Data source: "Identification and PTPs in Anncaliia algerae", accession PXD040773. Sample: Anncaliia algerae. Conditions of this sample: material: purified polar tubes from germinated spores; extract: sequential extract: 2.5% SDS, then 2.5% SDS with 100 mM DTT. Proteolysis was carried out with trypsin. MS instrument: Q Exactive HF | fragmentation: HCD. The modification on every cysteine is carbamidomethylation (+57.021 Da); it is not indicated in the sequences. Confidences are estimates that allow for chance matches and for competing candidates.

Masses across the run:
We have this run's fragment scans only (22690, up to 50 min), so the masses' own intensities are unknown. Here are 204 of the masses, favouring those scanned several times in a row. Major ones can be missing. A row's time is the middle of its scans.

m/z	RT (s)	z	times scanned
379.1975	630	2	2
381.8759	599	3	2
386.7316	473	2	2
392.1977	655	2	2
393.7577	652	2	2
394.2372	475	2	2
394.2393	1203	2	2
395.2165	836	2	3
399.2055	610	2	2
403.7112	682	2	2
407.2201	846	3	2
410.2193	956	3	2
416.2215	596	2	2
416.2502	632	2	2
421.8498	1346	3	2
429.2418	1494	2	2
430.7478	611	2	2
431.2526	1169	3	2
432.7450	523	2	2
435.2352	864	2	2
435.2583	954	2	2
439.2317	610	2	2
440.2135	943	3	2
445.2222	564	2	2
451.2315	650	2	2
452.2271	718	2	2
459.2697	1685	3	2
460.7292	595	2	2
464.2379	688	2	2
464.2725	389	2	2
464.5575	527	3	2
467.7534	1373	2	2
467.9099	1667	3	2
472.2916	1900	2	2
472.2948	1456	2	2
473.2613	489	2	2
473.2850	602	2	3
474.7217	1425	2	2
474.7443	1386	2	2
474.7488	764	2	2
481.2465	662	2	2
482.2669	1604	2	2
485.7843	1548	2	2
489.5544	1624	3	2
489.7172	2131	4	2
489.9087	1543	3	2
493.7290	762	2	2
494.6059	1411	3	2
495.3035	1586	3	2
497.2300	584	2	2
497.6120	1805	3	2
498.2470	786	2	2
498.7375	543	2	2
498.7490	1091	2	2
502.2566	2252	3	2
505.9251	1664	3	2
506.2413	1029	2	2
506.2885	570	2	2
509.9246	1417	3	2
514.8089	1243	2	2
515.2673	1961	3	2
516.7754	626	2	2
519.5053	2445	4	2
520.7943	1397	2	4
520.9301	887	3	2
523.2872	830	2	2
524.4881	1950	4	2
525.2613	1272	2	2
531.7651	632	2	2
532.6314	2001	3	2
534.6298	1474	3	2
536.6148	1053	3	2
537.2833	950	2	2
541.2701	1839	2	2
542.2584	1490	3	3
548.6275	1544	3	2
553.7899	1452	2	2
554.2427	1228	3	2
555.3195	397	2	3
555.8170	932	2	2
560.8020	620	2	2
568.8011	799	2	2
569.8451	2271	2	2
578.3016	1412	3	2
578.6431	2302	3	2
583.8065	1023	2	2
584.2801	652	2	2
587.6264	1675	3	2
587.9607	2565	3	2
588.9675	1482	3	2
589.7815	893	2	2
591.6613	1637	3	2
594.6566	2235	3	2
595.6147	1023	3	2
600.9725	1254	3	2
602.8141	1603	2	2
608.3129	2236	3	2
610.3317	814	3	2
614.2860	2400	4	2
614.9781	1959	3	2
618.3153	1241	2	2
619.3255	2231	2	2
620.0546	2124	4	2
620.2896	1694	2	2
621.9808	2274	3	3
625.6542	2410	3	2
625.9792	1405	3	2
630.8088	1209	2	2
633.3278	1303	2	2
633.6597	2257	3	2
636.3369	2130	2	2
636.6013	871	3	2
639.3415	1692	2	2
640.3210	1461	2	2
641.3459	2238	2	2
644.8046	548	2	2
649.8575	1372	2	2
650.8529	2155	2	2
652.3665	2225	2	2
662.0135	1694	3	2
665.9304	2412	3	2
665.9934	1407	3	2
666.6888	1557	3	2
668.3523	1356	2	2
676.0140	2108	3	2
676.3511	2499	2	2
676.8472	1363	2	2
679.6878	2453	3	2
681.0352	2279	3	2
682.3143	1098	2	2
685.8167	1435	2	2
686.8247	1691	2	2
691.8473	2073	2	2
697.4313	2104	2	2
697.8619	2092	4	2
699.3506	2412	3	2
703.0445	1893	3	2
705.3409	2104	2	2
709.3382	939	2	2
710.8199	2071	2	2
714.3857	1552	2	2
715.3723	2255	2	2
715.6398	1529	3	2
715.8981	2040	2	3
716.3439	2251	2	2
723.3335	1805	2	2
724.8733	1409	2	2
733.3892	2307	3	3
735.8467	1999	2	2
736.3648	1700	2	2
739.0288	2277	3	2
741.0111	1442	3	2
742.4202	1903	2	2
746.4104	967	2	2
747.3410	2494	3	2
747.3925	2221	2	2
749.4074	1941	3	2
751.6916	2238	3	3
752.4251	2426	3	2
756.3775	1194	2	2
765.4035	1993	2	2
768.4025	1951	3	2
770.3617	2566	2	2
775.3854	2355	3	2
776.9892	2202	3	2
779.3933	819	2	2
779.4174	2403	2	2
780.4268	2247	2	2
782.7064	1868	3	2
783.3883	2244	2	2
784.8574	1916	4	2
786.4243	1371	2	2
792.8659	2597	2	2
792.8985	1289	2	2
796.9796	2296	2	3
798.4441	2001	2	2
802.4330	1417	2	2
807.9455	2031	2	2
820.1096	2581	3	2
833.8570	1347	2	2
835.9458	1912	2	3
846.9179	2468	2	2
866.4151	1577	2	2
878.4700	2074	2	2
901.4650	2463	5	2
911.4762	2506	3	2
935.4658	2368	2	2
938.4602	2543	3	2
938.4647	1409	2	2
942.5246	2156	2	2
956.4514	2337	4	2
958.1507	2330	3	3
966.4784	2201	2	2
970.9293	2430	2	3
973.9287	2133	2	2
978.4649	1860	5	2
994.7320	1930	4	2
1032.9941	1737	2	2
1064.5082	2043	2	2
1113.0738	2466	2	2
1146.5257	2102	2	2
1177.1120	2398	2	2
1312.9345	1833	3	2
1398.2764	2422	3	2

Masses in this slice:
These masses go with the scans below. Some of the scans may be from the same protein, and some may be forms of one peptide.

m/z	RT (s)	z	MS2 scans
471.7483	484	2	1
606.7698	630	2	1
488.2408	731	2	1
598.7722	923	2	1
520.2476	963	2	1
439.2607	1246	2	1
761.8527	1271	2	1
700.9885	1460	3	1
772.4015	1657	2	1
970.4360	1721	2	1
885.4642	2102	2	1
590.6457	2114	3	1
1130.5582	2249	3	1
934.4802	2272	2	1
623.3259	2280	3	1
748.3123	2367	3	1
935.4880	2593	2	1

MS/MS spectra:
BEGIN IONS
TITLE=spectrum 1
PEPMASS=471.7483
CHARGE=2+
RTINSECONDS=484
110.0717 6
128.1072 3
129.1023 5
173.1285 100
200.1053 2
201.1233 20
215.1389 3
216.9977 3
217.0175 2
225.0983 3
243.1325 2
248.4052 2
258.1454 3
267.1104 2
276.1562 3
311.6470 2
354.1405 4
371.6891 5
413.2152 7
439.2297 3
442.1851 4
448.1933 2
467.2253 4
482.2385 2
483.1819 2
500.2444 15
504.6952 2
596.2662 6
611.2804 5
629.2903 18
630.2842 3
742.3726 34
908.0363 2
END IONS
Peptide candidates:
1) SIIESHEK	confident
Source protein: Hsp70-like protein (H312_02450, A0A059EYP3)
Ion assignments: a2 = 173.1285; y6 = 742.3726; b2 = 201.1233; y5 = 629.2903; y4 = 500.2444; y3 = 413.2152; Imm-H = 110.0717; y5-H2O = 611.2804; y6++ = 371.6891; y1-H2O = 129.1023; internal-ESH = 354.1405; internal-IESH = 467.2253; y2-H2O = 258.1454; internal-IE-CO = 215.1389; internal-SH = 225.0983; y2 = 276.1562; internal-ESHE = 483.1819; y4-H2O = 482.2385; internal-IE = 243.1325; internal-HE = 267.1104

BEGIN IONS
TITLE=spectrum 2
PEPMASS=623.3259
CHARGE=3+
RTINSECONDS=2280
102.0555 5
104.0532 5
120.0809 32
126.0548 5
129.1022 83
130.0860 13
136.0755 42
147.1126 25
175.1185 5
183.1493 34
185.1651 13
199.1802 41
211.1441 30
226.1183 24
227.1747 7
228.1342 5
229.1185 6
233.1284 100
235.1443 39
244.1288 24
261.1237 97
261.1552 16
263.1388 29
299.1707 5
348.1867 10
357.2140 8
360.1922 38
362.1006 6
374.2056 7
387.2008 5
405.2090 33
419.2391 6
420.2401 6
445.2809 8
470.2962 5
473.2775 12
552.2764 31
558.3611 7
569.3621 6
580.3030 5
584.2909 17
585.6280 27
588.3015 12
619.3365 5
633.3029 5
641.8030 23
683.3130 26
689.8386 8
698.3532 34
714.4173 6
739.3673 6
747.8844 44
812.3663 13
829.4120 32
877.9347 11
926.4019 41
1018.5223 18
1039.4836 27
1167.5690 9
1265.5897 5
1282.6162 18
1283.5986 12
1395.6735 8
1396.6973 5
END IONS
Peptide candidates:
1) IPYVIDKLNEMFGSNK	confident
Source protein: Hsp70-like protein (H312_02450, A0A059EYP3)
Ion assignments: internal-PY-CO = 233.1284; internal-PY = 261.1237; y1-H2O = 129.1022; y13++ = 747.8844; Imm-Y = 136.0755; y8 = 926.4019; internal-YV-CO = 235.1443; internal-PYV = 360.1922; a2 = 183.1493; y12++ = 698.3532; y4 = 405.2090; Imm-F = 120.0809; y14++ = 829.4120; y5 = 552.2764; b2 = 211.1441; internal-YV = 263.1388; y9 = 1039.4836; y15+++ = 585.6280; y6 = 683.3130; y1 = 147.1126; y2-NH3 = 244.1288; y11++ = 641.8030; y11 = 1282.6162; y10++ = 584.2909; y2 = 261.1552; y1-NH3 = 130.0860; y7 = 812.3663; b4 = 473.2775; internal-PYVID = 588.3015; y15++ = 877.9347; y3 = 348.1867; y10 = 1167.5690; y12 = 1395.6735; y12-NH3++ = 689.8386; internal-IDK = 357.2140; a4 = 445.2809; b3 = 374.2056; internal-ID = 229.1185; y13-NH3++ = 739.3673; y11-NH3++ = 633.3029; Imm-M = 104.0532; Imm-E = 102.0555; y4-H2O = 387.2008; internal-LN = 228.1342; internal-IDKL = 470.2962; y11-NH3 = 1265.5897

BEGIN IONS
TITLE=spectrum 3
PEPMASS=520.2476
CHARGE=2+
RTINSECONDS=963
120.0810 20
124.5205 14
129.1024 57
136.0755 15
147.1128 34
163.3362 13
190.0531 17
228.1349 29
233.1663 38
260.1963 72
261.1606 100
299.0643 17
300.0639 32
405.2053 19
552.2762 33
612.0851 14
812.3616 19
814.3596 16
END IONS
Compared with scan 2, this peptide measures about 828.48 Da lighter. Recurring here: scan 2's y1, y2, y4, y5 and y7.
Peptide candidates:
1) LNEMFGSNK	confident
Source protein: Hsp70-like protein (H312_02450, A0A059EYP3)
Ion assignments: y2 = 261.1606; y1-H2O = 129.1024; y1 = 147.1128; y5 = 552.2762; b2 = 228.1349; Imm-F = 120.0810; y7 = 812.3616; y4 = 405.2053

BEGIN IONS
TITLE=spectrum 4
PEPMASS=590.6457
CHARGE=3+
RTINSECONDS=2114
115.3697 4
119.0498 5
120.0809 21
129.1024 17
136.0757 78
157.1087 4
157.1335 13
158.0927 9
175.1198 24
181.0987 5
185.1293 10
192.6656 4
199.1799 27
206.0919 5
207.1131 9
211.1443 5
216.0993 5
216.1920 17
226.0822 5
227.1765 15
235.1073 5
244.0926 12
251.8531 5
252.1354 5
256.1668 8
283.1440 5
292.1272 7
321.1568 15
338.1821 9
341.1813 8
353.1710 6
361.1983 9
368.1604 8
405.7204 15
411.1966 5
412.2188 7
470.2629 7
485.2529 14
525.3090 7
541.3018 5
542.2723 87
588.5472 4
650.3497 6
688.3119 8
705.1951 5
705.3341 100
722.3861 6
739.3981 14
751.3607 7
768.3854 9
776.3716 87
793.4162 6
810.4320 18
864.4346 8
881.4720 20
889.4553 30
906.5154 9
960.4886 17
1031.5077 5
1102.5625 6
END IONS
Peptide candidates:
1) LLNEPTAAALAYGFYR	confident
Source protein: Hsp70-like protein (H312_02450, A0A059EYP3)
Ion assignments: y5 = 705.3341; y4 = 542.2723; y6 = 776.3716; Imm-Y = 136.0757; y7 = 889.4553; a2 = 199.1799; y1 = 175.1198; Imm-F = 120.0809; b9 = 881.4720; b8 = 810.4320; y8 = 960.4886; y2-NH3 = 321.1568; b2 = 227.1765; b7 = 739.3981; y3 = 485.2529; internal-AL-CO = 157.1335; internal-NE = 244.0926; internal-AL = 185.1293; y2 = 338.1821; internal-AY-CO = 207.1131; y1-NH3 = 158.0927; y5-NH3 = 688.3119; internal-YGF = 368.1604; internal-PTAA = 341.1813; internal-AAL = 256.1668; internal-PTAAA = 412.2188; b4 = 470.2629; internal-AYG = 292.1272; y5++ = 353.1710; y10 = 1102.5625; b6-H2O = 650.3497; b8-NH3 = 793.4162; internal-NE-CO = 216.0993; internal-AY = 235.1073; internal-NE-H2O = 226.0822; y1-H2O = 157.1087

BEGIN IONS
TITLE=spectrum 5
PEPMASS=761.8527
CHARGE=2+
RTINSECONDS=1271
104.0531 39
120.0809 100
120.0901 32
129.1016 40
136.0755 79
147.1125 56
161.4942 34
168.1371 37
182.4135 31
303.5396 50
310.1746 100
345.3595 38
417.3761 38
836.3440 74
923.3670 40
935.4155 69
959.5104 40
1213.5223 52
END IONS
Peptide candidates:
1) RNEYDSAVFMYK	fairly confident
Source protein: Hsp70-like protein (H312_02450, A0A059EYP3)
Ion assignments: Imm-F = 120.0809; y2 = 310.1746; Imm-Y = 136.0755; b7 = 836.3440; b8 = 935.4155; y1 = 147.1125; b10 = 1213.5223; y1-H2O = 129.1016; Imm-M = 104.0531

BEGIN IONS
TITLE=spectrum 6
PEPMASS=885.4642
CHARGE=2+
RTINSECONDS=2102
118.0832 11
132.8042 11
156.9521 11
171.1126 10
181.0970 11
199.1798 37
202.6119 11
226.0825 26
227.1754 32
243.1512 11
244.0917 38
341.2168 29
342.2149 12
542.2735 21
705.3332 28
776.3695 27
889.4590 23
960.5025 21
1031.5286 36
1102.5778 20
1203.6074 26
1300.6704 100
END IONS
Same neutral mass as scan 4, in a different charge state and at about the same time. Recurring here: that scan's b2, y4, y5, y6, y7, y8 and y10.
Peptide candidates:
1) LLNEPTAAALAYGFYR	confident
Source protein: Hsp70-like protein (H312_02450, A0A059EYP3)
Ion assignments: y12 = 1300.6704; internal-NE = 244.0917; a2 = 199.1798; y9 = 1031.5286; b2 = 227.1754; b3 = 341.2168; y5 = 705.3332; y6 = 776.3695; y11 = 1203.6074; internal-NE-H2O = 226.0825; y7 = 889.4590; y8 = 960.5025; y4 = 542.2735; y10 = 1102.5778

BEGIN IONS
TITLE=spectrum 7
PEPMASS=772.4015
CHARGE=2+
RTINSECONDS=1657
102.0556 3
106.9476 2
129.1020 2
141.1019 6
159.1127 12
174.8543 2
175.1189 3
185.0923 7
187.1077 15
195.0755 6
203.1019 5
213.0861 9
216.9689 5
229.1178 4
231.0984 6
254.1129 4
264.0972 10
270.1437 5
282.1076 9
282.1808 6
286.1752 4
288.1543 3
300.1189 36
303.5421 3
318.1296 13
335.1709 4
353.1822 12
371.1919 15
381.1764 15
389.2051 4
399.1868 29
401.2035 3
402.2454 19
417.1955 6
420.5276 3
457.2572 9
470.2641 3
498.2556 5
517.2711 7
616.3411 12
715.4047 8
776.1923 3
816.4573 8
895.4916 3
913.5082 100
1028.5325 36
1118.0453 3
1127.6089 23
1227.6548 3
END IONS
Peptide candidates:
1) ETSVVDPTVVDNIR	confident
Source protein: Hsp70-like protein (H312_02450, A0A059EYP3)
Ion assignments: y8 = 913.5082; y9 = 1028.5325; b3-H2O = 300.1189; b4-H2O = 399.1868; y10 = 1127.6089; y3 = 402.2454; internal-SV = 187.1077; b3 = 318.1296; y5 = 616.3411; internal-SV-CO = 159.1127; b2-H2O = 213.0861; y8++ = 457.2572; y6 = 715.4047; y7 = 816.4573; y4 = 517.2711; b4 = 417.1955; b2 = 231.0984; internal-TSV-H2O = 270.1437; b5-H2O = 498.2556; a2 = 203.1019; internal-SVV = 286.1752; a4 = 389.2051; y1 = 175.1189; y8-H2O = 895.4916; a1 = 102.0556; internal-TSV = 288.1543; internal-SVVD = 401.2035

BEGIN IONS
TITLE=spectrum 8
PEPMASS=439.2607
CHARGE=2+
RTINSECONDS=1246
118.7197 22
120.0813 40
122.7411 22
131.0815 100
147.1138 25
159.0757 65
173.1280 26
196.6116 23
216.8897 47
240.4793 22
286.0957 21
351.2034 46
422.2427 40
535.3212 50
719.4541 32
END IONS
Peptide candidates:
1) SAAIIAGFK	confident
Source protein: Hsp70-like protein (H312_02450, A0A059EYP3)
Ion assignments: a2 = 131.0815; b2 = 159.0757; y5 = 535.3212; y3 = 351.2034; Imm-F = 120.0813; y4 = 422.2427; y7 = 719.4541; y1 = 147.1138

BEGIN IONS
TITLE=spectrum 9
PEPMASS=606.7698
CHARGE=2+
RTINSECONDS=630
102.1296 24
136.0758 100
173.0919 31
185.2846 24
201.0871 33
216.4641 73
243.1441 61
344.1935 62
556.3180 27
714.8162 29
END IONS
Peptide candidates:
1) AEYNDQGM[Oxidation]LR	tentative
Source protein: Hsp70-like protein (H312_02450, A0A059EYP3), if the peptide is right
Ion assignments: Imm-Y = 136.0758; b2 = 201.0871; a2 = 173.0919; y5-CH4SO = 556.3180

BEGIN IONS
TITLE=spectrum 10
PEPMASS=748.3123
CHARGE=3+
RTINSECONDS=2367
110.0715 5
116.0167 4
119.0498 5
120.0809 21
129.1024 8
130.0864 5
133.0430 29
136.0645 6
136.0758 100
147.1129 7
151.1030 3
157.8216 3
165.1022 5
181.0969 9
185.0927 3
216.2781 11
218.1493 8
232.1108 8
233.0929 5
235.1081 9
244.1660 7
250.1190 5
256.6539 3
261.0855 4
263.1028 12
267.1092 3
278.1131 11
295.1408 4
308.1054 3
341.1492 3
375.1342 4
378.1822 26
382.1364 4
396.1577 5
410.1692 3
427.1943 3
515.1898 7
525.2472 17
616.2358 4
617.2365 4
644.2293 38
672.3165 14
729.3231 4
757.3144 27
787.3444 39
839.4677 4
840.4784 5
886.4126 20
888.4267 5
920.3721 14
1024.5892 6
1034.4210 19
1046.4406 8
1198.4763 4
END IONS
Peptide candidates:
1) DFDHEIYNYCVDFFCAK	confident
Source protein: Hsp70-like protein (H312_02450, A0A059EYP3)
Ion assignments: Imm-Y = 136.0758; y6 = 787.3444; b5 = 644.2293; Imm-C(cam) = 133.0430; b6 = 757.3144; y3 = 378.1822; Imm-F = 120.0809; y7 = 886.4126; b8 = 1034.4210; y4 = 525.2472; y5 = 672.3165; b7 = 920.3721; b2 = 263.1028; internal-YN = 278.1131; a2 = 235.1081; y2 = 218.1493; y1-H2O = 129.1024; y8 = 1046.4406; y1 = 147.1129; b4 = 515.1898; internal-YN-CO = 250.1190; Imm-H = 110.0715; y1-NH3 = 130.0864; a6 = 729.3231; internal-CVD = 375.1342; a5 = 616.2358; internal-DHE = 382.1364; internal-DFF = 410.1692; internal-FC = 308.1054; internal-HE = 267.1092

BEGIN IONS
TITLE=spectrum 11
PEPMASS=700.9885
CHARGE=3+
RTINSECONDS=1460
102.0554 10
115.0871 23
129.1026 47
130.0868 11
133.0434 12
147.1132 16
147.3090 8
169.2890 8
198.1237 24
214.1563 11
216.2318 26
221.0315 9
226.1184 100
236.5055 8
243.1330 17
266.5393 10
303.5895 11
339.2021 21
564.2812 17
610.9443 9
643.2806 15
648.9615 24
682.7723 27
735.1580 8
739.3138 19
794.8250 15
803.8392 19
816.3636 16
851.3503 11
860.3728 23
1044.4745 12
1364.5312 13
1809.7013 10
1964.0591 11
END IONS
Peptide candidates:
1) GVPQIEICCEVDHSGCLK	fairly confident
Source protein: Hsp70-like protein (H312_02450, A0A059EYP3)
Ion assignments: a2 = 129.1026; y11++ = 682.7723; y16+++ = 648.9615; y14++ = 860.3728; internal-PQI = 339.2021; y13++ = 803.8392; y12++ = 739.3138; y5 = 564.2812; y7 = 816.3636; y1 = 147.1132; y13-H2O++ = 794.8250; y11 = 1364.5312; Imm-C(cam) = 133.0434; y9 = 1044.4745; y1-NH3 = 130.0868; Imm-E = 102.0554

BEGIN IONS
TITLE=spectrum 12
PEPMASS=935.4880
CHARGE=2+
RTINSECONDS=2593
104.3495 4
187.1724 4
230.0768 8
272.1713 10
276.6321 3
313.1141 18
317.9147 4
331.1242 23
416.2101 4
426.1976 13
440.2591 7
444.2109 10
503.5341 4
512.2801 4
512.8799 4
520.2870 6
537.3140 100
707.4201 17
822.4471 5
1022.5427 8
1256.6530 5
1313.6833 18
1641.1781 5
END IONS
Peptide candidates:
1) DNTLLGSFSLDGIPPAPR	confident
Source protein: Hsp70-like protein (H312_02450, A0A059EYP3)
Ion assignments: y5 = 537.3140; b3 = 331.1242; b3-H2O = 313.1141; y13 = 1313.6833; y7 = 707.4201; b4-H2O = 426.1976; b4 = 444.2109; y2 = 272.1713; b2 = 230.0768; y4 = 440.2591; y5-NH3 = 520.2870; y12 = 1256.6530; y8 = 822.4471; a4 = 416.2101

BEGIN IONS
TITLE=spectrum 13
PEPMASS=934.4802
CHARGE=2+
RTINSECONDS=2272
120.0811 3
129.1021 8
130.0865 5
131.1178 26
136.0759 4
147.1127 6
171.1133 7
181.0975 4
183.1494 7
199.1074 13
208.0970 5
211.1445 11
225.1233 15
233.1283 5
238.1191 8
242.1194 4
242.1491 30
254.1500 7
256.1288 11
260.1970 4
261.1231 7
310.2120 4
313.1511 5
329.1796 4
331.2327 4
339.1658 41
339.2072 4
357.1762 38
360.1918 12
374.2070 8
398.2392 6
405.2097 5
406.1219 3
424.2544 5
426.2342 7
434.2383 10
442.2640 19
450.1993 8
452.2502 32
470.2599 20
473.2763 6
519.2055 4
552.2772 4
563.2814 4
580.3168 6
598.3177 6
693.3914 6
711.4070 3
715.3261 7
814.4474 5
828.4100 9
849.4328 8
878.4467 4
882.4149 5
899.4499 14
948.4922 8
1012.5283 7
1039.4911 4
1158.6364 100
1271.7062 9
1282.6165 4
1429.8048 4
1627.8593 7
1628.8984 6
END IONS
Same neutral mass as scan 2, at another charge and at about the same time. The peaks in common include scan 2's b2, b3, b4, y1, y4, y5, y9 and y11.
Peptide candidates:
1) IPYVIDKLNEMFGSNK	fairly confident
Source protein: Hsp70-like protein (H312_02450, A0A059EYP3)
Ion assignments: b2 = 211.1445; b3 = 374.2070; y1-H2O = 129.1021; a2 = 183.1494; b4 = 473.2763; y1 = 147.1127; y1-NH3 = 130.0865; y4 = 405.2097; y11 = 1282.6165; Imm-Y = 136.0759; y9 = 1039.4911; y5 = 552.2772; Imm-F = 120.0811

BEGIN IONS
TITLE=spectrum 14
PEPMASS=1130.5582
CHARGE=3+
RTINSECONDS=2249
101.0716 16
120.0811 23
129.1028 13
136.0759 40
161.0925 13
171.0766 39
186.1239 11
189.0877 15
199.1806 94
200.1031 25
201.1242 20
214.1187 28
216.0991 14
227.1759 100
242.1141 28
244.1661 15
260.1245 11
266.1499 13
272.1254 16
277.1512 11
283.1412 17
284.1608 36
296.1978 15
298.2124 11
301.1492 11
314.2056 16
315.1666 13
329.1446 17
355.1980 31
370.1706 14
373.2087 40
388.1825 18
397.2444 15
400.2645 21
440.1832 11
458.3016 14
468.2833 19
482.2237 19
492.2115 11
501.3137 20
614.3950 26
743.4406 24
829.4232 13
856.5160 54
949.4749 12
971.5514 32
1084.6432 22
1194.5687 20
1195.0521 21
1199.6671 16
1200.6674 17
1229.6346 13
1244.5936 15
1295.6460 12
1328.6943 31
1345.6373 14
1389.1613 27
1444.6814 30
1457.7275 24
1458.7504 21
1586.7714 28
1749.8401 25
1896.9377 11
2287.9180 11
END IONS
Peptide candidates:
1) ILSTAQSTTVNVDYFYEEEDLDLELTRPK	confident
Source protein: Hsp70-like protein (H312_02450, A0A059EYP3)
Ion assignments: b2 = 227.1759; a2 = 199.1806; y7 = 856.5160; Imm-Y = 136.0759; internal-LSTA = 373.2087; internal-ST-H2O = 171.0766; y8 = 971.5514; y11 = 1328.6943; internal-STA-H2O = 242.1141; internal-VN = 214.1187; y13 = 1586.7714; y5 = 614.3950; y14 = 1749.8401; internal-AQ = 200.1031; y6 = 743.4406; y12 = 1457.7275; Imm-F = 120.0811; y9 = 1084.6432; y3 = 400.2645; y19++ = 1194.5687; internal-LS = 201.1242; y4 = 501.3137; b5-H2O = 468.2833; internal-STAQ = 388.1825; y10 M+1 = 1200.6674; internal-NVD = 329.1446; internal-TAQ-H2O = 283.1412; y10 = 1199.6671; Imm-Q = 101.0716; b3 = 314.2056; internal-ST = 189.0877; y2 = 244.1661; b3-H2O = 296.1978; b4-H2O = 397.2444; internal-QS = 216.0991; internal-TVN = 315.1666; y1-H2O = 129.1028; internal-ST-CO = 161.0925; internal-NVDY = 492.2115; y15 = 1896.9377; internal-FYE = 440.1832; internal-STA = 260.1245; internal-TAQ = 301.1492; internal-VN-CO = 186.1239

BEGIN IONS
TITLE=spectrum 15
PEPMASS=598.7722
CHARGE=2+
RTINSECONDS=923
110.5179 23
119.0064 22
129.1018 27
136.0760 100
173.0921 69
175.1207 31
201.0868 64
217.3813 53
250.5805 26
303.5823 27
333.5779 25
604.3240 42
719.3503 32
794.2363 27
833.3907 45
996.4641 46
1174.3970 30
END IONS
Peptide candidates:
1) AEYNDQGMLR	confident
Source protein: Hsp70-like protein (H312_02450, A0A059EYP3)
Ion assignments: Imm-Y = 136.0760; a2 = 173.0921; b2 = 201.0868; y8 = 996.4641; y7 = 833.3907; y5 = 604.3240; y6 = 719.3503; y1 = 175.1207

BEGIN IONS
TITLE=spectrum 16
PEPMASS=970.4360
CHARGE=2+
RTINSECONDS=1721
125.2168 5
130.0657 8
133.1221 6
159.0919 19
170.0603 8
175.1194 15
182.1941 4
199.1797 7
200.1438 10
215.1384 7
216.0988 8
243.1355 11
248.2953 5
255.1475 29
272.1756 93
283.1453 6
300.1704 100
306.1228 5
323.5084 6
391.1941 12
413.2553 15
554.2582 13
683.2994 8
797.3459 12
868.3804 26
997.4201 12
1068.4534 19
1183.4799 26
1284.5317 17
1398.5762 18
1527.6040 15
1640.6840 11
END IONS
Peptide candidates:
1) WLIENTDAEANEYSER	confident
Source protein: Hsp70-like protein (H312_02450, A0A059EYP3)
Ion assignments: b2 = 300.1704; a2 = 272.1756; y7 = 868.3804; y10 = 1183.4799; Imm-W = 159.0919; y9 = 1068.4534; y12 = 1398.5762; y11 = 1284.5317; y1 = 175.1194; y13 = 1527.6040; b3 = 413.2553; y4 = 554.2582; y8 = 997.4201; y6 = 797.3459; y3 = 391.1941; y14 = 1640.6840; internal-IE = 243.1355; internal-NT = 216.0988; y5 = 683.2994; internal-IE-CO = 215.1384

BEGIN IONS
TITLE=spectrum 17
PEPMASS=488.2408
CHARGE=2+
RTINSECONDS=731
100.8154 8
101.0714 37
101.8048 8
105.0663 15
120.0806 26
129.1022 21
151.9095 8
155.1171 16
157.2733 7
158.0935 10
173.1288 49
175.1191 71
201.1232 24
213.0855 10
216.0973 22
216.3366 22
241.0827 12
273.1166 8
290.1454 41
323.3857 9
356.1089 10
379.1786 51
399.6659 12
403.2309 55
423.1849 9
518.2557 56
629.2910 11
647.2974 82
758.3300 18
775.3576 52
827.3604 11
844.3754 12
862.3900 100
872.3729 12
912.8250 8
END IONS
Peptide candidates:
1) LSQEDIDR	confident
Source protein: Hsp70-like protein (H312_02450, A0A059EYP3)
Ion assignments: y7 = 862.3900; y5 = 647.2974; y1 = 175.1191; y4 = 518.2557; y3 = 403.2309; y6 = 775.3576; y6-H2O++ = 379.1786; a2 = 173.1288; y2 = 290.1454; Imm-Q = 101.0714; b2 = 201.1232; internal-SQ = 216.0973; y6-NH3 = 758.3300; y7-H2O = 844.3754; y5-H2O = 629.2910; y1-NH3 = 158.0935; y7-NH3++ = 423.1849; y2-NH3 = 273.1166

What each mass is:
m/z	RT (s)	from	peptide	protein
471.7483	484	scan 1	SIIESHEK	Hsp70-like protein (A0A059EYP3)
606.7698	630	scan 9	AEYNDQGM[Oxidation]LR (uncertain)	Hsp70-like protein (A0A059EYP3), if the peptide is right
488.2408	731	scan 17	LSQEDIDR	Hsp70-like protein (A0A059EYP3)
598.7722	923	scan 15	AEYNDQGMLR	Hsp70-like protein (A0A059EYP3)
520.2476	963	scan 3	LNEMFGSNK	Hsp70-like protein (A0A059EYP3)
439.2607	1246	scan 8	SAAIIAGFK	Hsp70-like protein (A0A059EYP3)
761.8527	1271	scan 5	RNEYDSAVFMYK	Hsp70-like protein (A0A059EYP3)
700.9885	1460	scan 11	GVPQIEICCEVDHSGCLK	Hsp70-like protein (A0A059EYP3)
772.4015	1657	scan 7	ETSVVDPTVVDNIR	Hsp70-like protein (A0A059EYP3)
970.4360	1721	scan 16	WLIENTDAEANEYSER	Hsp70-like protein (A0A059EYP3)
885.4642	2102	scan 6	LLNEPTAAALAYGFYR	Hsp70-like protein (A0A059EYP3)
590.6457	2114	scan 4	LLNEPTAAALAYGFYR	Hsp70-like protein (A0A059EYP3)
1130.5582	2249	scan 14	ILSTAQSTTVNVDYFYEEEDLDLELTRPK	Hsp70-like protein (A0A059EYP3)
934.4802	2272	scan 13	IPYVIDKLNEMFGSNK	Hsp70-like protein (A0A059EYP3)
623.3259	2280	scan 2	IPYVIDKLNEMFGSNK	Hsp70-like protein (A0A059EYP3)
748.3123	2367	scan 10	DFDHEIYNYCVDFFCAK	Hsp70-like protein (A0A059EYP3)
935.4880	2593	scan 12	DNTLLGSFSLDGIPPAPR	Hsp70-like protein (A0A059EYP3)

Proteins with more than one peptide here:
- Scans 1, 2, 3, 4, 5, 6, 7, 8, 10, 11, 12, 13, 14, 15, 16 and 17: 14 peptides of Hsp70-like protein (H312_02450, A0A059EYP3). These scans cover residues 107-120, 174-182, 186-201, 256-272, 298-326, 354-363, 389-404, 499-534, 557-564, 586-597 and 613-636 of its 665 residues. Scan 9 may belong here too.